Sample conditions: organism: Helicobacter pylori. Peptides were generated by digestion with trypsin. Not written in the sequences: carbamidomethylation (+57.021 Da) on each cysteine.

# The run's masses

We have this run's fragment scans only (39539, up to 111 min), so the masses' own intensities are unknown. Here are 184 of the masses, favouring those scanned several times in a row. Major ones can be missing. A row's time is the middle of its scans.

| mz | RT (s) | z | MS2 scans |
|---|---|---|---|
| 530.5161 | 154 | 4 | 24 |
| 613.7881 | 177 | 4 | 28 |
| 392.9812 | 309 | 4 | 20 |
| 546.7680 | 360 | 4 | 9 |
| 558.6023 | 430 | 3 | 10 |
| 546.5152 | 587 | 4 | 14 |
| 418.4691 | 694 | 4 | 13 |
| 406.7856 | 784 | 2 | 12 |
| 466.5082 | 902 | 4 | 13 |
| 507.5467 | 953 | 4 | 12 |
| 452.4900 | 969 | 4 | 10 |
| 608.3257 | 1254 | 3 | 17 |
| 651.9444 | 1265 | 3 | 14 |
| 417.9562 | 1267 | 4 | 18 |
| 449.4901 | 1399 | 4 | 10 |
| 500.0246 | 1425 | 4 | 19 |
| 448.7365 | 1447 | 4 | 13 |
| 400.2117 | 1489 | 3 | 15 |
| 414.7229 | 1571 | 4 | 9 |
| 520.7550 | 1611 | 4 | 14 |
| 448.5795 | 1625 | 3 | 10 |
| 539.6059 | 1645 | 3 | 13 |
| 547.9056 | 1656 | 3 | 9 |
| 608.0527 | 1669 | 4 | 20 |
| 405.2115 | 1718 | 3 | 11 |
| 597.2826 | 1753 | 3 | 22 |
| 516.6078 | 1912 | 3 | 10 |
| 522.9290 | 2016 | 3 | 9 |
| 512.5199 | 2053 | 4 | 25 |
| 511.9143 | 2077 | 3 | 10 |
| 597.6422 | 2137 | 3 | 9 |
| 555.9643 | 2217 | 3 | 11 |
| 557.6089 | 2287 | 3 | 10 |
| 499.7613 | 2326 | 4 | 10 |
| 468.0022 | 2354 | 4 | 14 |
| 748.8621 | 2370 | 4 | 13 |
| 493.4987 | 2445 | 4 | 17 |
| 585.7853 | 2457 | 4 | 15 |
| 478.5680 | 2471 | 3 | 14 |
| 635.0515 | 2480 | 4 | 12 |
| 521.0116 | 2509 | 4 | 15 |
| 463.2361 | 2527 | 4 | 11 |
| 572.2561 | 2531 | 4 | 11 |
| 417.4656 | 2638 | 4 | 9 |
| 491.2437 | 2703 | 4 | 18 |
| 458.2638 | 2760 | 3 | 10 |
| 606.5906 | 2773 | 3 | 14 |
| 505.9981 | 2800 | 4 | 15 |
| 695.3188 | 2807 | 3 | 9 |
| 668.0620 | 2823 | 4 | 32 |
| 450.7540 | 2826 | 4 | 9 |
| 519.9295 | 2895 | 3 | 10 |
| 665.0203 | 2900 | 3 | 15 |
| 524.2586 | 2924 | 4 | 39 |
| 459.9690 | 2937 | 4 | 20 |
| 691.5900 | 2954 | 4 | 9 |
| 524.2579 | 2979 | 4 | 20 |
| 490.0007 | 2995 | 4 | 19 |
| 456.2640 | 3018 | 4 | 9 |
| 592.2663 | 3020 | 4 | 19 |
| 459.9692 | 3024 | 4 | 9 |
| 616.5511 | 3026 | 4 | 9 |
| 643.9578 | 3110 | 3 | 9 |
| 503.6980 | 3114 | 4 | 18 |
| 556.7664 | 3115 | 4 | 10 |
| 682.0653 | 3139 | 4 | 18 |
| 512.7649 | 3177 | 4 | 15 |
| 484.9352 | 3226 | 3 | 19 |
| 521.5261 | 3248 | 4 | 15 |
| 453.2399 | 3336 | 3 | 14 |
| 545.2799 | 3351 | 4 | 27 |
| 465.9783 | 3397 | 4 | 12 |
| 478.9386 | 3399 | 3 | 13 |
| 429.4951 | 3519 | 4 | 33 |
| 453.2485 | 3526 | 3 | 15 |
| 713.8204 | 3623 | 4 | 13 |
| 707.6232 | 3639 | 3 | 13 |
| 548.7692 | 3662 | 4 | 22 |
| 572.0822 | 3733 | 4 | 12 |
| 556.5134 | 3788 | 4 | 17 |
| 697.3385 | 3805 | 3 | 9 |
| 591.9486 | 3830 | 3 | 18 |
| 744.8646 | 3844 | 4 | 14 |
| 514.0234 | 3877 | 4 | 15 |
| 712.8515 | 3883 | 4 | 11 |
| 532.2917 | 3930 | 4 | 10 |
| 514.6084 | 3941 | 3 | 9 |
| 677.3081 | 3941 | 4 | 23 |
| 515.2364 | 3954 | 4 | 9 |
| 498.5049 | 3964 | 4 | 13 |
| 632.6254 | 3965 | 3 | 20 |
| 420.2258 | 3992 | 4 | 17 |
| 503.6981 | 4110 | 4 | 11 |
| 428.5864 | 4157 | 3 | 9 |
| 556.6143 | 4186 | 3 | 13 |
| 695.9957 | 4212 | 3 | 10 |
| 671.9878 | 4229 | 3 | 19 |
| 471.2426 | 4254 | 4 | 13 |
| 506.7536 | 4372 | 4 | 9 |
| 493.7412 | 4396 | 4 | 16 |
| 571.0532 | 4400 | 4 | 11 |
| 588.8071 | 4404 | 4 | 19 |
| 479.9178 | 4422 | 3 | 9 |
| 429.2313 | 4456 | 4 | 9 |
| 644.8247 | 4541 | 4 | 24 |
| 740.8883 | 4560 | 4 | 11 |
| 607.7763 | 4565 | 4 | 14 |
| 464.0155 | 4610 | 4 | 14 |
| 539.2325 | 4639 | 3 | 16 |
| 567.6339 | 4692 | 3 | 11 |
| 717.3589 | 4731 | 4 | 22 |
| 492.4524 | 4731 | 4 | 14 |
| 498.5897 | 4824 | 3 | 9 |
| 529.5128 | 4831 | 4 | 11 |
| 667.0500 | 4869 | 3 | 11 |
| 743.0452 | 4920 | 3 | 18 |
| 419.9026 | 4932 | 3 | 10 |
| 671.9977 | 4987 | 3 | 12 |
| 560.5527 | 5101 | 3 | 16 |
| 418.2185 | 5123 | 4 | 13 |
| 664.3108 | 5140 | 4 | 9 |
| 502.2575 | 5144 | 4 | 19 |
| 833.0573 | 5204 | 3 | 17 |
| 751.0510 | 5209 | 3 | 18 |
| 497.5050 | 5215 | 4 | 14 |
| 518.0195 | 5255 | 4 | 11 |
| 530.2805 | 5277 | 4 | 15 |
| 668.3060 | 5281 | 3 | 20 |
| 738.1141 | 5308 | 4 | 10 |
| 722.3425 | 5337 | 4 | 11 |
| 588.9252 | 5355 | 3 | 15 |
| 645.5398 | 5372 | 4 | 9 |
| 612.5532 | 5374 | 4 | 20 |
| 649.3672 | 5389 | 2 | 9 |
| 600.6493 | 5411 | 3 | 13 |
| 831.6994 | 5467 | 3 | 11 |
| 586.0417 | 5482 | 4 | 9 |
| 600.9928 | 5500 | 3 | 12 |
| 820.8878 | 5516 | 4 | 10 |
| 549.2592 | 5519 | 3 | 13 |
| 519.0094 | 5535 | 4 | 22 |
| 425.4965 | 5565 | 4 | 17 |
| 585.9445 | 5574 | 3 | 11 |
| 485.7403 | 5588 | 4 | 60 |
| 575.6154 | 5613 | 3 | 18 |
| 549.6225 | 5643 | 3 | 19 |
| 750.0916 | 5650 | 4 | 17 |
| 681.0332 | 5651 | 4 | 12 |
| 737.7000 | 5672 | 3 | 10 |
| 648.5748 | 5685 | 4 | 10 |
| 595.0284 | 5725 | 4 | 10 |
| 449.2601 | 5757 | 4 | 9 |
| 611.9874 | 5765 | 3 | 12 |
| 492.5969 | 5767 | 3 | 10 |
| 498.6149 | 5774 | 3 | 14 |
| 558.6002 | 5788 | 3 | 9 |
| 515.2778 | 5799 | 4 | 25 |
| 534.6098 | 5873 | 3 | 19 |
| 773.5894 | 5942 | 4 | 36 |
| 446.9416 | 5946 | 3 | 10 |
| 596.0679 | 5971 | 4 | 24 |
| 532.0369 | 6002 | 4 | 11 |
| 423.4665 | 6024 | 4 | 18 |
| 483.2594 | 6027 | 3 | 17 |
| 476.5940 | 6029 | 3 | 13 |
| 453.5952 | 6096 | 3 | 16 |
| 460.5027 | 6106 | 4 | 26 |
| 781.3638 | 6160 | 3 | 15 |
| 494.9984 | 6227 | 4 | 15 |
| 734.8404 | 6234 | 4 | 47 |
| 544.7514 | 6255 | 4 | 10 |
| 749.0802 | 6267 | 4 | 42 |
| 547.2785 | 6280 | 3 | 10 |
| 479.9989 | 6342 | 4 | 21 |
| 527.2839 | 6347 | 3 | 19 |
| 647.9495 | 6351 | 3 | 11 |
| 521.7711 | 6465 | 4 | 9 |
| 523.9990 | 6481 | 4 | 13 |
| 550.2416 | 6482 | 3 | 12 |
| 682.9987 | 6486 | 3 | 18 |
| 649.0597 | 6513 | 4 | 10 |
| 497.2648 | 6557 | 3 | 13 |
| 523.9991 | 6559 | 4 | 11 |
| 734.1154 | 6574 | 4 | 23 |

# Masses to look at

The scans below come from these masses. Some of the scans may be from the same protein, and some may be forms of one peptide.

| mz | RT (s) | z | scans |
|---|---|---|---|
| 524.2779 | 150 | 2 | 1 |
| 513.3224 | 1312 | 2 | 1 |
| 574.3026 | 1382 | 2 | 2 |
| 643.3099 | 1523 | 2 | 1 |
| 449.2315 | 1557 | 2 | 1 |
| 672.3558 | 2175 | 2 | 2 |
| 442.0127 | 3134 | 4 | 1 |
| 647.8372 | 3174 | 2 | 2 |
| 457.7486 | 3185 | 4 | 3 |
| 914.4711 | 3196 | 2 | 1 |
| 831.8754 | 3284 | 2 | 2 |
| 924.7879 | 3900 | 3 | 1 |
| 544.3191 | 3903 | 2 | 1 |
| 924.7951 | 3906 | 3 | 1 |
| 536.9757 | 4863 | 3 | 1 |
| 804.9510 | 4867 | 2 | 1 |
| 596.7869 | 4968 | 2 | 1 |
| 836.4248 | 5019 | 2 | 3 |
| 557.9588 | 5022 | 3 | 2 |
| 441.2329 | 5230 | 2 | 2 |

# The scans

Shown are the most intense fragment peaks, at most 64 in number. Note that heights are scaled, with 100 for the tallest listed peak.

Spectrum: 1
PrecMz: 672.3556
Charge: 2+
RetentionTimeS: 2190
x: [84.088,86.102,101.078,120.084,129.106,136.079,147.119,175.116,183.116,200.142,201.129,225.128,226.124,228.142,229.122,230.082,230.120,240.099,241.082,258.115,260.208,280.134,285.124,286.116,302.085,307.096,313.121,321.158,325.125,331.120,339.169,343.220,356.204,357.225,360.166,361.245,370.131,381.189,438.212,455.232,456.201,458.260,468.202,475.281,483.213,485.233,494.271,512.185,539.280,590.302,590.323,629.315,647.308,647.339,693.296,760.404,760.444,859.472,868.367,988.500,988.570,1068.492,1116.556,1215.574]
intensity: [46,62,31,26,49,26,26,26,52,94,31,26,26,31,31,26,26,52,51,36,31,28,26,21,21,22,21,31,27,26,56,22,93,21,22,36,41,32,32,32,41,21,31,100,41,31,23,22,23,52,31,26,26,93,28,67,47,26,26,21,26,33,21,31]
Best hit: NLQEVLGDNTLK - near certain
Explained peaks: 147.12: y1, 200.14: a2, 228.14: b2, 331.12: internal DNT, 339.17: b3-NH3, 343.22: y3-H2O, 356.20: b3, 361.25: y3, 458.26: y4-NH3, 468.20: b4-NH3, 475.28: y4, 485.23: b4, 590.32: y5, 629.32: y6-H2O, 647.34: y6, 760.40: y7, 859.47: y8, 988.50: y9, 1116.56: y10

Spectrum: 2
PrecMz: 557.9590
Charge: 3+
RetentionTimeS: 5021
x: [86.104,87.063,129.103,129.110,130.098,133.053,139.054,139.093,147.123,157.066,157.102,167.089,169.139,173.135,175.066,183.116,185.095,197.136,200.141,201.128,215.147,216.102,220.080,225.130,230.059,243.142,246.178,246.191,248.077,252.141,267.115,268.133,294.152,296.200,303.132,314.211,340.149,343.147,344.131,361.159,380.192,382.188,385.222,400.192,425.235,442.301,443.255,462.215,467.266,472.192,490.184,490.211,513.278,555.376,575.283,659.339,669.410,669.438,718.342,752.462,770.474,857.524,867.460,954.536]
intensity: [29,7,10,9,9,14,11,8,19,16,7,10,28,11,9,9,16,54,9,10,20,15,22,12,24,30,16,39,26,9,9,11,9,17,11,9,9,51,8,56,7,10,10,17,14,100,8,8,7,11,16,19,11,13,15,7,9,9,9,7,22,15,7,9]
Best hit: CSLELDPSTNIPVVK - near certain
Explained peaks: 129.10: y1-H2O, 220.08: a2, 230.06: b2-H2O, 246.18: y2, 248.08: b2, 296.20: internal PVV, 303.13: internal STN, 343.15: b3-H2O, 361.16: b3, 442.30: y4, 443.26: internal SLEL, 472.19: b4-H2O, 490.18: b4, 555.38: y5, 669.44: y6, 752.46: y7-H2O, 770.47: y7, 857.52: y8, 954.54: y9

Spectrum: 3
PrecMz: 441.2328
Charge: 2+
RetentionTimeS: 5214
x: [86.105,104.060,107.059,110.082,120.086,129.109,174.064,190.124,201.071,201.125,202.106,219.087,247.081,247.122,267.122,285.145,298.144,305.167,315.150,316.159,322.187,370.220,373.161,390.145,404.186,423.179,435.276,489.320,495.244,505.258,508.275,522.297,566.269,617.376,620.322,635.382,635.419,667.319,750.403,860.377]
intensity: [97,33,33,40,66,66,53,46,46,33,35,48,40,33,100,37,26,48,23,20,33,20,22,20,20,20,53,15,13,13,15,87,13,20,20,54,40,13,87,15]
Best hit: MDISIFR - near certain
Explained peaks: 219.09: a2, 247.08: b2, 305.17: y2-NH3, 322.19: y2, 435.28: y3, 505.26: y4-NH3, 522.30: y4, 617.38: y5-H2O, 635.38: y5, 750.40: y6

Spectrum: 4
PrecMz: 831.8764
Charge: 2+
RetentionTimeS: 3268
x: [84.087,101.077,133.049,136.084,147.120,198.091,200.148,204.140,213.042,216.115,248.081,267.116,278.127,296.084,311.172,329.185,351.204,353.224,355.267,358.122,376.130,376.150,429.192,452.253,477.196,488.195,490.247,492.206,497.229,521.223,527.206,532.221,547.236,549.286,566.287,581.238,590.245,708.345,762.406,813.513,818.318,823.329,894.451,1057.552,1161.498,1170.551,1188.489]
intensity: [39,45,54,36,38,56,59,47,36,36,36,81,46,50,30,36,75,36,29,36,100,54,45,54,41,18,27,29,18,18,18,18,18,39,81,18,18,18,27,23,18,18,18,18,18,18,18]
Best hit: CSQVMYNTINTFGK - near certain
Explained peaks: 204.14: y2, 311.17: internal NTI-H2O, 329.19: internal NTI, 351.20: y3, 358.12: b3-H2O, 376.13: b3, 452.25: y4, 549.29: y5-NH3, 566.29: y5, 708.35: y12^2, 762.41: y7-H2O, 894.45: y8, 1057.55: y9, 1170.55: y10-H2O

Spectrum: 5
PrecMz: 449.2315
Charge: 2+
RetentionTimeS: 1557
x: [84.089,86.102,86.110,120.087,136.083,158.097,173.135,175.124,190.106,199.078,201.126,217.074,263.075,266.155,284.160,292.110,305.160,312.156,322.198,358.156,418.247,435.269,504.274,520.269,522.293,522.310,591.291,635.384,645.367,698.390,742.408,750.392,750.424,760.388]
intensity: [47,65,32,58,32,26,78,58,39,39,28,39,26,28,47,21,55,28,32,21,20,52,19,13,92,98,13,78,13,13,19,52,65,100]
Relative to scan 3, the neutral mass is about 16.00 Da heavier. Recurring here: scan 3's y3 and y5. Shifted by that mass: that scan's b2 to 263.08.
Best hit: M(ox)DISIFR - near certain
Explained peaks: 158.10: y1-NH3, 175.12: y1, 199.08: b2-CH4SO, 263.08: b2, 305.16: y2-NH3, 312.16: b3-CH4SO, 322.20: y2, 358.16: b3-H2O, 418.25: y3-NH3, 435.27: y3, 504.27: y4-H2O, 522.31: y4, 635.38: y5, 750.42: y6

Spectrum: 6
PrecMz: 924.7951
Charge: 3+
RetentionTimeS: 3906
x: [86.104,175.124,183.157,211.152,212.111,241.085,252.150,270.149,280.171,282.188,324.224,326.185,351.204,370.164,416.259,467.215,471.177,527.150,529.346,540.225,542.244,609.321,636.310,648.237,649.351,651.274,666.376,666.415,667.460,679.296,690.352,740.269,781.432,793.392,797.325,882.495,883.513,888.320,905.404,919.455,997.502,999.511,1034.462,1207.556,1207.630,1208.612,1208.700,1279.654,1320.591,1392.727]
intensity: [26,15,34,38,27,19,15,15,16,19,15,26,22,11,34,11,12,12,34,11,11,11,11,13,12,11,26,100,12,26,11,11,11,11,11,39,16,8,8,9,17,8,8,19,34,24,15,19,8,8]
Best hit: ASAPLIAQQEENQNAPIDTDHLIQR - very likely
Explained peaks: 175.12: y1, 212.11: b3-H2O, 324.22: internal PLI, 416.26: y3, 529.35: y4, 542.24: internal PIDTD, 666.42: y5, 679.30: internal PIDTDH, 781.43: y6, 882.50: y7, 883.51: y7 M+1, 997.50: y8, 1207.63: y10, 1392.73: y12

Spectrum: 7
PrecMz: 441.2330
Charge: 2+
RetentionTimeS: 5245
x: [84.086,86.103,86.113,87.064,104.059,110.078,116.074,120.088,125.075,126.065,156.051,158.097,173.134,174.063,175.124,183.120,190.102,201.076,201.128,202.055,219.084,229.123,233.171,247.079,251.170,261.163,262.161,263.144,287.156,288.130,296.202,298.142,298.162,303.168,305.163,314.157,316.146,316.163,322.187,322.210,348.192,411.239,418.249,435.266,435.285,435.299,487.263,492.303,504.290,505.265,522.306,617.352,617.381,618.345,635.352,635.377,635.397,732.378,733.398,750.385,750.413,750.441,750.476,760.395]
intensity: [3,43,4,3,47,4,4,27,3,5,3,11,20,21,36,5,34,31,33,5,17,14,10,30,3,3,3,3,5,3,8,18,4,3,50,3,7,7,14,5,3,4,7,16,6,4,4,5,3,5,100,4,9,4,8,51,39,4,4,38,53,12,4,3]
Same precursor as scan 3. Shared peaks include that scan's b2, y2, y3, y4, y5 and y6.
Best hit: MDISIFR - near certain
Explained peaks: 158.10: y1-NH3, 175.12: y1, 201.13: internal IS, 219.08: a2, 229.12: internal DI, 233.17: internal IF-CO, 247.08: b2, 261.16: internal IF, 298.14: internal DIS-H2O, 305.16: y2-NH3, 316.15: internal DIS, 322.19: y2, 348.19: internal SIF, 418.25: y3-NH3, 435.27: y3, 504.29: y4-H2O, 505.27: y4-NH3, 522.31: y4, 617.38: y5-H2O, 618.35: y5-NH3, 635.40: y5, 732.38: y6-H2O, 733.40: y6-NH3, 750.41: y6

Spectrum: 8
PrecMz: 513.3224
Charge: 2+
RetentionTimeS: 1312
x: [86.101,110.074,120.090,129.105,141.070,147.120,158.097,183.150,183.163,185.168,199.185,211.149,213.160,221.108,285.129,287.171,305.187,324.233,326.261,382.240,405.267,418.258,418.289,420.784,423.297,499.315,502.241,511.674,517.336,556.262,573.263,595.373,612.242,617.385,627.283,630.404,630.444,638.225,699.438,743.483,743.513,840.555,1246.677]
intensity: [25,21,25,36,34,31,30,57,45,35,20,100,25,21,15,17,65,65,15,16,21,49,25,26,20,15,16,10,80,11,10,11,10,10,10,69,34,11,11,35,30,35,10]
Best hit: NAPILVLGTK - near certain
Explained peaks: 129.11: y1-H2O, 158.10: a2, 287.17: y3-H2O, 305.19: y3, 324.23: internal PIL, 418.26: y4, 420.78: y8^2, 423.30: internal PILV, 499.32: y5-H2O, 517.34: y5, 630.40: y6, 743.51: y7, 840.56: y8

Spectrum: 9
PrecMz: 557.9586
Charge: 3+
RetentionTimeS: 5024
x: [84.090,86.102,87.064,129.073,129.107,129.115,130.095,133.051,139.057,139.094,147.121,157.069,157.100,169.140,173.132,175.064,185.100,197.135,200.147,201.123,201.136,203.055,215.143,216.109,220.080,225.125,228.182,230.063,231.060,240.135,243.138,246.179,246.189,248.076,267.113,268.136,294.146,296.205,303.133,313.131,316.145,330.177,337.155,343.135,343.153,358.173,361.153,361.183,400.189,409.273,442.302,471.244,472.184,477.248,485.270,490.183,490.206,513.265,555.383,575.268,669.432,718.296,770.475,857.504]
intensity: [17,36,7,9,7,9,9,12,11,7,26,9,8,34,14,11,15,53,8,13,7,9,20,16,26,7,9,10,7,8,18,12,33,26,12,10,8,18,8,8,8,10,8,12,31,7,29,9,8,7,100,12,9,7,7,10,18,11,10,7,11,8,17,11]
The same precursor as scan 2 and at about the same time. Recurring here: scan 2's b2, b3, y2, y4, y5, y6 and y7.
Best hit: CSLELDPSTNIPVVK - near certain
Explained peaks: 173.13: y3^2, 220.08: a2, 230.06: b2-H2O, 246.18: y2, 248.08: b2, 303.13: internal STN, 343.14: b3-H2O, 361.15: b3, 442.30: y4, 471.24: internal LELD, 472.18: b4-H2O, 490.21: b4, 513.27: internal PSTNI, 555.38: y5, 669.43: y6, 718.30: b6, 770.48: y7, 857.50: y8

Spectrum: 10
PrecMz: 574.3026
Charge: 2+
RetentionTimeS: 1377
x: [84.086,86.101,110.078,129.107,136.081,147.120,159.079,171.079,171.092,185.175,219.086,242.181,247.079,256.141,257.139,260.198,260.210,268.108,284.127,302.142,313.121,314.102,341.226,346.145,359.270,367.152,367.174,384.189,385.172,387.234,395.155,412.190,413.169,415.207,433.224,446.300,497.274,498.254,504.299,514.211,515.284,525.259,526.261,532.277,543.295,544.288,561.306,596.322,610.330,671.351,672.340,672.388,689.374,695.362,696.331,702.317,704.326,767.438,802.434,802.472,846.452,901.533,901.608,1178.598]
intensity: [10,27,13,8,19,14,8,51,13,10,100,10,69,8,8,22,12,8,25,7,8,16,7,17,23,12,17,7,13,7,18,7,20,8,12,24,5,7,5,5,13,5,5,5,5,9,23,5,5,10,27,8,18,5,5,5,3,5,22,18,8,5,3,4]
Best hit: DMVLQN(deam)SVIK - very likely
Explained peaks: 219.09: a2, 247.08: b2, 260.20: y2, 341.23: internal VLQ, 346.15: b3, 359.27: y3, 446.30: y4, 544.29: y5-NH3, 672.34: y6-NH3, 689.37: y6, 702.32: b6, 802.47: y7, 901.53: y8

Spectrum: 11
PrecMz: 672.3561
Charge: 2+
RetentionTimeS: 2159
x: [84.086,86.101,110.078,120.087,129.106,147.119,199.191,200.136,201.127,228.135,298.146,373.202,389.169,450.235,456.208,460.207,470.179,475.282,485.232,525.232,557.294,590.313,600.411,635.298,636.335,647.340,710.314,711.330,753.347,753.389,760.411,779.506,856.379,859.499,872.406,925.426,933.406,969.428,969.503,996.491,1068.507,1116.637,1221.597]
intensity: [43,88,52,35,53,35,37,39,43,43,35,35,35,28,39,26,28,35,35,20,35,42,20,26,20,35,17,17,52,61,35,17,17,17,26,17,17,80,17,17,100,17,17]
Same precursor as scan 1. Recurring here: that scan's b2, b4, y1, y4, y5, y6 and y7.
Best hit: NLQEVLGDNTLK - near certain
Explained peaks: 129.11: y1-H2O, 147.12: y1, 200.14: a2, 228.14: b2, 475.28: y4, 485.23: b4, 590.31: y5, 647.34: y6, 760.41: y7, 859.50: y8

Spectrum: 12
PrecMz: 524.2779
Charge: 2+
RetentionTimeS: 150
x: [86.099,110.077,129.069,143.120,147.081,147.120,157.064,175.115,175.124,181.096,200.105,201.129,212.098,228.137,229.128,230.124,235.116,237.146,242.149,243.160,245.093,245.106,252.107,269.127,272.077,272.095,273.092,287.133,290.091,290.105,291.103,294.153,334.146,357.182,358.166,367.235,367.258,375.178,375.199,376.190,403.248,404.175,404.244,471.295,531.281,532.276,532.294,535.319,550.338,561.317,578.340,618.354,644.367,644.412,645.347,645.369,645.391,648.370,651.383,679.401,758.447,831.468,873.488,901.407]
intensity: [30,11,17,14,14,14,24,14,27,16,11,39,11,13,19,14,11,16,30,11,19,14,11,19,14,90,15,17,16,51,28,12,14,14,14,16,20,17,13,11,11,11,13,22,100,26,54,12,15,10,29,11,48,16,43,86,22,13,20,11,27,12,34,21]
Best hit: SSDILGAVER as its M+1 isotope - very likely
Explained peaks: 86.10: imm(L/I), 147.08: a2, 157.06: b2-H2O, 175.12: y1, 228.14: internal GAV, 242.15: internal LGA, 272.10: b3-H2O, 287.13: y2-NH3, 290.11: b3, 357.18: internal GAVE, 531.28: y5, 532.28: y5 M+1, 644.37: y6, 645.37: y6 M+1

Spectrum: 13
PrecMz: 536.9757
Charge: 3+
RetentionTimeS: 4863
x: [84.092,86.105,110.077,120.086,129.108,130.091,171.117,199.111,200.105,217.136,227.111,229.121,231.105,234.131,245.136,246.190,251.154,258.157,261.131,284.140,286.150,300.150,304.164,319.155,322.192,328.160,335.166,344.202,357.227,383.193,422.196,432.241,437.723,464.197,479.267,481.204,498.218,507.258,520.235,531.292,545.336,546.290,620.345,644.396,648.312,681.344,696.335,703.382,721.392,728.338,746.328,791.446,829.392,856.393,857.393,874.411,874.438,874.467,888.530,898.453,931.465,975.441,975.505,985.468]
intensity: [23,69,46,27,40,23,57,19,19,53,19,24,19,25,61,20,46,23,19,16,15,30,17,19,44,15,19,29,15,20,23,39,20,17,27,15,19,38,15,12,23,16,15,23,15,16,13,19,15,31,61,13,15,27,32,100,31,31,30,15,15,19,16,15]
Best hit: LHAQGITPFVIGEVK - near certain
Explained peaks: 130.09: y1-NH3, 245.14: b5-H2O^2, 246.19: y2, 251.15: b2, 300.15: internal IGE, 322.19: b3, 357.23: y3-H2O, 432.24: y4, 479.27: a5, 507.26: b5, 531.29: prec-NH3^3, 545.34: y5, 620.35: b6, 644.40: y6, 703.38: b7-H2O, 721.39: b7, 791.45: y7, 888.53: y8

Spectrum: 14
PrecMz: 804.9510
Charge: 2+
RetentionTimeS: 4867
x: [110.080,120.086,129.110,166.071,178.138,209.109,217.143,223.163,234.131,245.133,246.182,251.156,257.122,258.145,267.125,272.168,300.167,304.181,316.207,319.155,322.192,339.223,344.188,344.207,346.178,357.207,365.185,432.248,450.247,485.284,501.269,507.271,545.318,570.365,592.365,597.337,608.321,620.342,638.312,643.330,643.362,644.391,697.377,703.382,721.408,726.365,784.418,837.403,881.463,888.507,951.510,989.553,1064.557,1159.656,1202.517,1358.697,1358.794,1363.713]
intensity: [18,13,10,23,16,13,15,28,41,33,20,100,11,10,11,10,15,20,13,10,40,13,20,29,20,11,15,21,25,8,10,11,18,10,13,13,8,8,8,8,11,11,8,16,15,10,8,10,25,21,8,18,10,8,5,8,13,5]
The same neutral mass as scan 13, at another charge and at about the same time. Recurring here: scan 13's b2, b3, b5, b6, b7, y4 and y6.
Best hit: LHAQGITPFVIGEVK - near certain
Explained peaks: 223.16: a2, 246.18: y2, 251.16: b2, 257.12: internal AQG, 304.18: b3-H2O, 322.19: b3, 346.18: internal TPF, 357.21: y3-H2O, 432.25: y4, 450.25: b4, 507.27: b5, 545.32: y5, 620.34: b6, 644.39: y6, 703.38: b7-H2O, 721.41: b7, 888.51: y8, 989.55: y9, 1064.56: b10, 1159.66: y11, 1358.79: y13, 1363.71: b13

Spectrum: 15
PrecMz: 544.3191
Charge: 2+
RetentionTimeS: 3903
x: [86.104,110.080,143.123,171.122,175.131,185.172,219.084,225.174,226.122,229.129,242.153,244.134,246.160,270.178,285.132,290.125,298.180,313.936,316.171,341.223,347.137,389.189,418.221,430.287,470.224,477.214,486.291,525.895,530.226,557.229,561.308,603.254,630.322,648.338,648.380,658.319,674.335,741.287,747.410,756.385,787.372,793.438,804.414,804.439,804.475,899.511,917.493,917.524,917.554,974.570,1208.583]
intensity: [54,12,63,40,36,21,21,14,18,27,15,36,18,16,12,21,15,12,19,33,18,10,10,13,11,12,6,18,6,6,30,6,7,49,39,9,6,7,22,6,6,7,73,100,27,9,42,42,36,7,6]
Best hit: AVLGVSMALAR - near certain
Explained peaks: 143.12: a2, 226.12: internal GVS-H2O, 229.13: y2-NH3, 244.13: internal GVS, 246.16: y2, 270.18: internal VLG, 316.17: y6-NH3^2, 341.22: b4, 389.19: internal VSMA, 430.29: y4, 561.31: y5, 630.32: y6-H2O, 648.34: y6, 747.41: y7, 804.44: y8, 899.51: y9-H2O, 917.52: y9

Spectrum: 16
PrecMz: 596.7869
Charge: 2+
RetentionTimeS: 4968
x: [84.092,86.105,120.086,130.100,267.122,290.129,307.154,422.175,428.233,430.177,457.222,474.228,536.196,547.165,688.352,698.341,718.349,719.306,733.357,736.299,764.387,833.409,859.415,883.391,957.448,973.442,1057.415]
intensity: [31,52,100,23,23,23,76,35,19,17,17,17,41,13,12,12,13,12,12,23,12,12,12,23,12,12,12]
Best hit: (pyro)-QVVFSINDCK - very likely
Explained peaks: 307.15: y2, 422.18: y3, 536.20: y4, 719.31: y6-NH3, 883.39: y7

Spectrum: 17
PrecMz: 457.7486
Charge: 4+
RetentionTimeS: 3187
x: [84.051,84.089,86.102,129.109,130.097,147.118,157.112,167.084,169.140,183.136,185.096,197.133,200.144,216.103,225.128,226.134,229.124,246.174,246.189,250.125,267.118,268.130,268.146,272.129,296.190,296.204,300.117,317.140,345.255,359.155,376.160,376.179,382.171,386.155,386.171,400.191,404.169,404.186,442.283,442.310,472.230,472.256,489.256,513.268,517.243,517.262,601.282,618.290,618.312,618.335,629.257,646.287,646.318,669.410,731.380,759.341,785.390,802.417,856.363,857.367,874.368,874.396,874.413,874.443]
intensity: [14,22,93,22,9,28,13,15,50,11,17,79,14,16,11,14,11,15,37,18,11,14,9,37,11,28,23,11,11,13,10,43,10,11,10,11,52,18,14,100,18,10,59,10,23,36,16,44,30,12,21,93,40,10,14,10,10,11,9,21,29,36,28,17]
Against scan 2, the neutral mass is about 156.11 Da heavier. The peaks in common include scan 2's y2 and y4. Moved by the same mass: that scan's b3 to 517.26 (b4 here), b4 to 646.29 (b5 here).
Best hit: RCSLELDPSTNIPVVK - near certain
Explained peaks: 129.11: a1, 147.12: y1, 246.17: y2, 250.13: b4-H2O^2, 300.12: b2-NH3, 317.14: b2, 345.26: y3, 376.18: a3, 386.16: b3-H2O, 404.17: b3, 442.31: y4, 489.26: a4, 513.27: internal PSTNI, 517.26: b4, 618.31: a5, 629.26: b5-NH3, 646.29: b5, 669.41: y6, 857.37: b7-NH3, 874.41: b7

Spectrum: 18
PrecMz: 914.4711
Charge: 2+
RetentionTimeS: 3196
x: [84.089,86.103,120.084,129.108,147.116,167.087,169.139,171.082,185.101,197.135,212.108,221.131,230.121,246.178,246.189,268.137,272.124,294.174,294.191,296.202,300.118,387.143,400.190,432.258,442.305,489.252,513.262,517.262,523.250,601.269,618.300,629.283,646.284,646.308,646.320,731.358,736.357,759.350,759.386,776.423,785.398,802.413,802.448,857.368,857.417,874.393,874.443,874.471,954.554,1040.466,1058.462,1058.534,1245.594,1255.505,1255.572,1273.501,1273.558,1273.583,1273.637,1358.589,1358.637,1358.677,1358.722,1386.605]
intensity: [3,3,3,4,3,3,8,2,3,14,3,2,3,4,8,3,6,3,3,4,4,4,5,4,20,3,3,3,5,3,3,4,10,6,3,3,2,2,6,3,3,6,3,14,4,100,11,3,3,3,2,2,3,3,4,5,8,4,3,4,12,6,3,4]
Same neutral mass as scan 17, in a different charge state and at about the same time. Shared peaks include that scan's b4, b7, y1, y2 and y4.
Best hit: RCSLELDPSTNIPVVK - near certain
Explained peaks: 147.12: y1, 246.18: y2, 296.20: internal PVV, 300.12: b2-NH3, 387.14: b3-NH3, 400.19: internal PSTN, 442.31: y4, 513.26: internal PSTNI, 517.26: b4, 618.30: a5, 629.28: b5-NH3, 646.31: b5, 759.39: b6, 857.37: b7-NH3, 874.39: b7, 954.55: y9, 1040.47: b9-H2O, 1058.46: b9, 1245.59: a11, 1255.57: b11-H2O, 1273.58: b11

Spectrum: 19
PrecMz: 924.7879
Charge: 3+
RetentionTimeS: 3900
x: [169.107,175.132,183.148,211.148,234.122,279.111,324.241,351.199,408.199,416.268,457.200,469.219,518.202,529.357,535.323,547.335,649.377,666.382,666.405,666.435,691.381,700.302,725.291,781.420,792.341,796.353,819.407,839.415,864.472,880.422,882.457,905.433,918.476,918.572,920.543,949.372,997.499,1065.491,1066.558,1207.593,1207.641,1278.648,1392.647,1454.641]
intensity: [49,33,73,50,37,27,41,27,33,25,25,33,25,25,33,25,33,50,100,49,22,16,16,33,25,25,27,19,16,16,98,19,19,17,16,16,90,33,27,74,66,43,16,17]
Same precursor as scan 6 and at about the same time. Shared peaks include that scan's y3, y4, y5, y6, y8 and y10.
Best hit: ASAPLIAQQEENQNAPIDTDHLIQR - very likely
Explained peaks: 416.27: y3, 457.20: internal AQQE, 529.36: y4, 535.32: b6-H2O, 649.38: y5-NH3, 666.41: y5, 781.42: y6, 864.47: y7-H2O, 882.46: y7, 997.50: y8, 1207.64: y10, 1278.65: y11

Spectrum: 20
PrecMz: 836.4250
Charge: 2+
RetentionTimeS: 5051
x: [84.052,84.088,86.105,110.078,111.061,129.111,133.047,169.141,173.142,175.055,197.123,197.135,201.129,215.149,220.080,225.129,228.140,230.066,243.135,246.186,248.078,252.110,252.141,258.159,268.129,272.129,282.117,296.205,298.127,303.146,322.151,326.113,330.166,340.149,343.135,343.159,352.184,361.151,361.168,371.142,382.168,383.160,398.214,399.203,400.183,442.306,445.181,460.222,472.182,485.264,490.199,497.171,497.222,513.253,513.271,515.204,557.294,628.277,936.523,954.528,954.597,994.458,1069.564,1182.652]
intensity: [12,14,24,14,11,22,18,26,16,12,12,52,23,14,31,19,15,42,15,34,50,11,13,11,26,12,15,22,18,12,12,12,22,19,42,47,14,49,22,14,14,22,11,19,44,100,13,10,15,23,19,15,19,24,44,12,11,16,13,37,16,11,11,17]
Same neutral mass as scan 9, at another charge and at about the same time. Recurring here: scan 9's b2, b3, b4, y2 and y4.
Best hit: CSLELDPSTNIPVVK - near certain
Explained peaks: 133.05: a1, 220.08: a2, 230.07: b2-H2O, 246.19: y2, 248.08: b2, 330.17: internal SLE, 343.14: b3-H2O, 361.15: b3, 400.18: internal PSTN, 442.31: y4, 472.18: b4-H2O, 490.20: b4, 513.27: internal PSTNI, 936.52: y9-H2O, 954.53: y9, 1069.56: y10, 1182.65: y11

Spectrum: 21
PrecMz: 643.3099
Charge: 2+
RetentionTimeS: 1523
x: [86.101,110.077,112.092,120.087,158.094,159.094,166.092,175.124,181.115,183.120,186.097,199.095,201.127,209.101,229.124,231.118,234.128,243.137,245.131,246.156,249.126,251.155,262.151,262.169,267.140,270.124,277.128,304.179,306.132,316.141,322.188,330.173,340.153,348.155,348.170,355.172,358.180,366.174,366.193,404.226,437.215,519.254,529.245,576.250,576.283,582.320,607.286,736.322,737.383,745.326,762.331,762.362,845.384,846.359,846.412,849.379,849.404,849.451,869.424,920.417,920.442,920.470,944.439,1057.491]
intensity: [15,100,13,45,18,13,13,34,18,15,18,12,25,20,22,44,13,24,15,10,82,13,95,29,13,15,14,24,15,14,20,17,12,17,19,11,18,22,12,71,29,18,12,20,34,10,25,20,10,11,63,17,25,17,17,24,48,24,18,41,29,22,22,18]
Best hit: DIHALEVMDSR - near certain
Explained peaks: 158.09: y1-NH3, 175.12: y1, 201.13: a2, 229.12: b2, 245.13: y2-NH3, 262.15: y2, 322.19: internal IHA, 348.17: b3-H2O, 366.17: b3, 437.22: b4, 529.25: y9^2, 607.29: y5, 736.32: y6, 849.40: y7, 920.44: y8, 1057.49: y9

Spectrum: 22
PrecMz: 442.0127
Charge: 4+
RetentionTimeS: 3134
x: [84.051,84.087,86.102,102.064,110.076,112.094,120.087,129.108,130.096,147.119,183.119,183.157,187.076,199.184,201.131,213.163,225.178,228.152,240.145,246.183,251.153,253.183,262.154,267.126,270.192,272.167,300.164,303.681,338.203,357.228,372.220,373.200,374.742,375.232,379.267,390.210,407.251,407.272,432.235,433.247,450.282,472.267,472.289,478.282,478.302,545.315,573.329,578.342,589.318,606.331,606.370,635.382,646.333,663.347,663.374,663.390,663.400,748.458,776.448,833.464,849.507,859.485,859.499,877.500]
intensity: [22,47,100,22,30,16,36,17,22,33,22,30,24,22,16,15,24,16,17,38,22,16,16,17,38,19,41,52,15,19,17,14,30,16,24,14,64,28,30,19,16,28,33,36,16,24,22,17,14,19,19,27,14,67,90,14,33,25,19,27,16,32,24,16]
Compared with scan 13, this peptide measures about 156.12 Da heavier. Recurring here: that scan's y2 and y4. Moved by the same mass: that scan's b5 to 663.37 (b6 here), b6 to 776.45 (b7 here), b7 to 877.50 (b8 here).
Best hit: RLHAQGITPFVIGEVK - near certain
Explained peaks: 246.18: y2, 270.19: b2, 303.68: b5^2, 375.23: y3, 379.27: a3, 390.21: b3-NH3, 407.25: b3, 432.24: y4, 478.28: b4, 545.32: y5, 578.34: a5, 589.32: b5-NH3, 606.33: b5, 635.38: y12-H2O^2, 646.33: b6-NH3, 663.37: b6, 748.46: a7, 776.45: b7, 849.51: a8, 859.49: b8-H2O, 877.50: b8

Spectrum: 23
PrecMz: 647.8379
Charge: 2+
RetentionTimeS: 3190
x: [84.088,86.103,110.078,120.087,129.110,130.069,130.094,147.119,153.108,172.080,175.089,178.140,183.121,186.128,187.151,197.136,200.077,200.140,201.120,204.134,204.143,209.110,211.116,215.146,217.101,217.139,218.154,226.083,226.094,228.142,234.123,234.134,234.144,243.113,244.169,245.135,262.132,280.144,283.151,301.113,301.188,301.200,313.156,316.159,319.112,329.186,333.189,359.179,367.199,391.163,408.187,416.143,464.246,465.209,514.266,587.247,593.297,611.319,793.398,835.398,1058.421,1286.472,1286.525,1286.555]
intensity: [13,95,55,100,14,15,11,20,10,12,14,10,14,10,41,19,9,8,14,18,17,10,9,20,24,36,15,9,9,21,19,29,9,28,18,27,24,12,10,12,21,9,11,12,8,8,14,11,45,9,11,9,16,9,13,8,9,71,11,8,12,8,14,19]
Best hit: ITLNQNPFYGK - near certain
Explained peaks: 186.13: y2-H2O, 204.13: y2, 367.20: y3, 514.27: y4, 611.32: y5

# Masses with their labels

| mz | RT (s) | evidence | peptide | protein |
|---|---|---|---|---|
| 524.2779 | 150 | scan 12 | SSDILGAVER as its M+1 isotope | dnaB |
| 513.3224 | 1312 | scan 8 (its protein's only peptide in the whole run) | NAPILVLGTK | murI (rests on one peptide) |
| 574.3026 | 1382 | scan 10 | DMVLQN(deam)SVIK | Lipoprotein (A0A2A6Z654) |
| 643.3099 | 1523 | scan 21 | DIHALEVMDSR | eno |
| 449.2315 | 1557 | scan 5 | M(ox)DISIFR | Phospho-sugar mutase (A0AB73QKW8) |
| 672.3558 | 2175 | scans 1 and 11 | NLQEVLGDNTLK | a variant or close relative of NAD(P)/FAD-dependent oxidoreductase (A0AAW8XE08) |
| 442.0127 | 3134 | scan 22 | RLHAQGITPFVIGEVK | Phospho-sugar mutase (A0AB73QKW8) |
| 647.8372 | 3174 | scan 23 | ITLNQNPFYGK | Phospho-sugar mutase (A0AB73QKW8) |
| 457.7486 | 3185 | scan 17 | RCSLELDPSTNIPVVK | NAD(P)/FAD-dependent oxidoreductase (A0AAW8XE08) |
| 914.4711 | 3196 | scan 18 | RCSLELDPSTNIPVVK | NAD(P)/FAD-dependent oxidoreductase (A0AAW8XE08) |
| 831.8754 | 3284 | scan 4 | CSQVMYNTINTFGK | Phospho-sugar mutase (A0AB73QKW8) |
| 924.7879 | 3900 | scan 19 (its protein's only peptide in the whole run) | ASAPLIAQQEENQNAPIDTDHLIQR | bioD (rests on one peptide) |
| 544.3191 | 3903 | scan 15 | AVLGVSMALAR | eno |
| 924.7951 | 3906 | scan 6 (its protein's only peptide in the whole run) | ASAPLIAQQEENQNAPIDTDHLIQR | bioD (rests on one peptide) |
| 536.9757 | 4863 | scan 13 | LHAQGITPFVIGEVK | Phospho-sugar mutase (A0AB73QKW8) |
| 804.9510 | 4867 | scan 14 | LHAQGITPFVIGEVK | Phospho-sugar mutase (A0AB73QKW8) |
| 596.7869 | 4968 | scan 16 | (pyro)-QVVFSINDCK | NAD(P)/FAD-dependent oxidoreductase (A0AAW8XE08) |
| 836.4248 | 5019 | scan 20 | CSLELDPSTNIPVVK | NAD(P)/FAD-dependent oxidoreductase (A0AAW8XE08) |
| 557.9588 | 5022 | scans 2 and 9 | CSLELDPSTNIPVVK | NAD(P)/FAD-dependent oxidoreductase (A0AAW8XE08) |
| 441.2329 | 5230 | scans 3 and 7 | MDISIFR | Phospho-sugar mutase (A0AB73QKW8) |

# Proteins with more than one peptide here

- Scans 1, 2, 9, 11, 16, 17, 18 and 20: 4 peptides of NAD(P)/FAD-dependent oxidoreductase (RGC53_06330, A0AAW8XE08) or of its close relatives.
- Scans 3, 4, 5, 7, 13, 14, 22 and 23: 5 peptides of Phospho-sugar mutase (BB451_06570, A0AB73QKW8). These scans cover residues 1-7, 114-124 and 268-297 of its 459 residues.
- Scans 15 and 21: 2 peptides of Enolase (eno, P48285). These scans cover residues 6-16 and 110-120 of its 426 residues.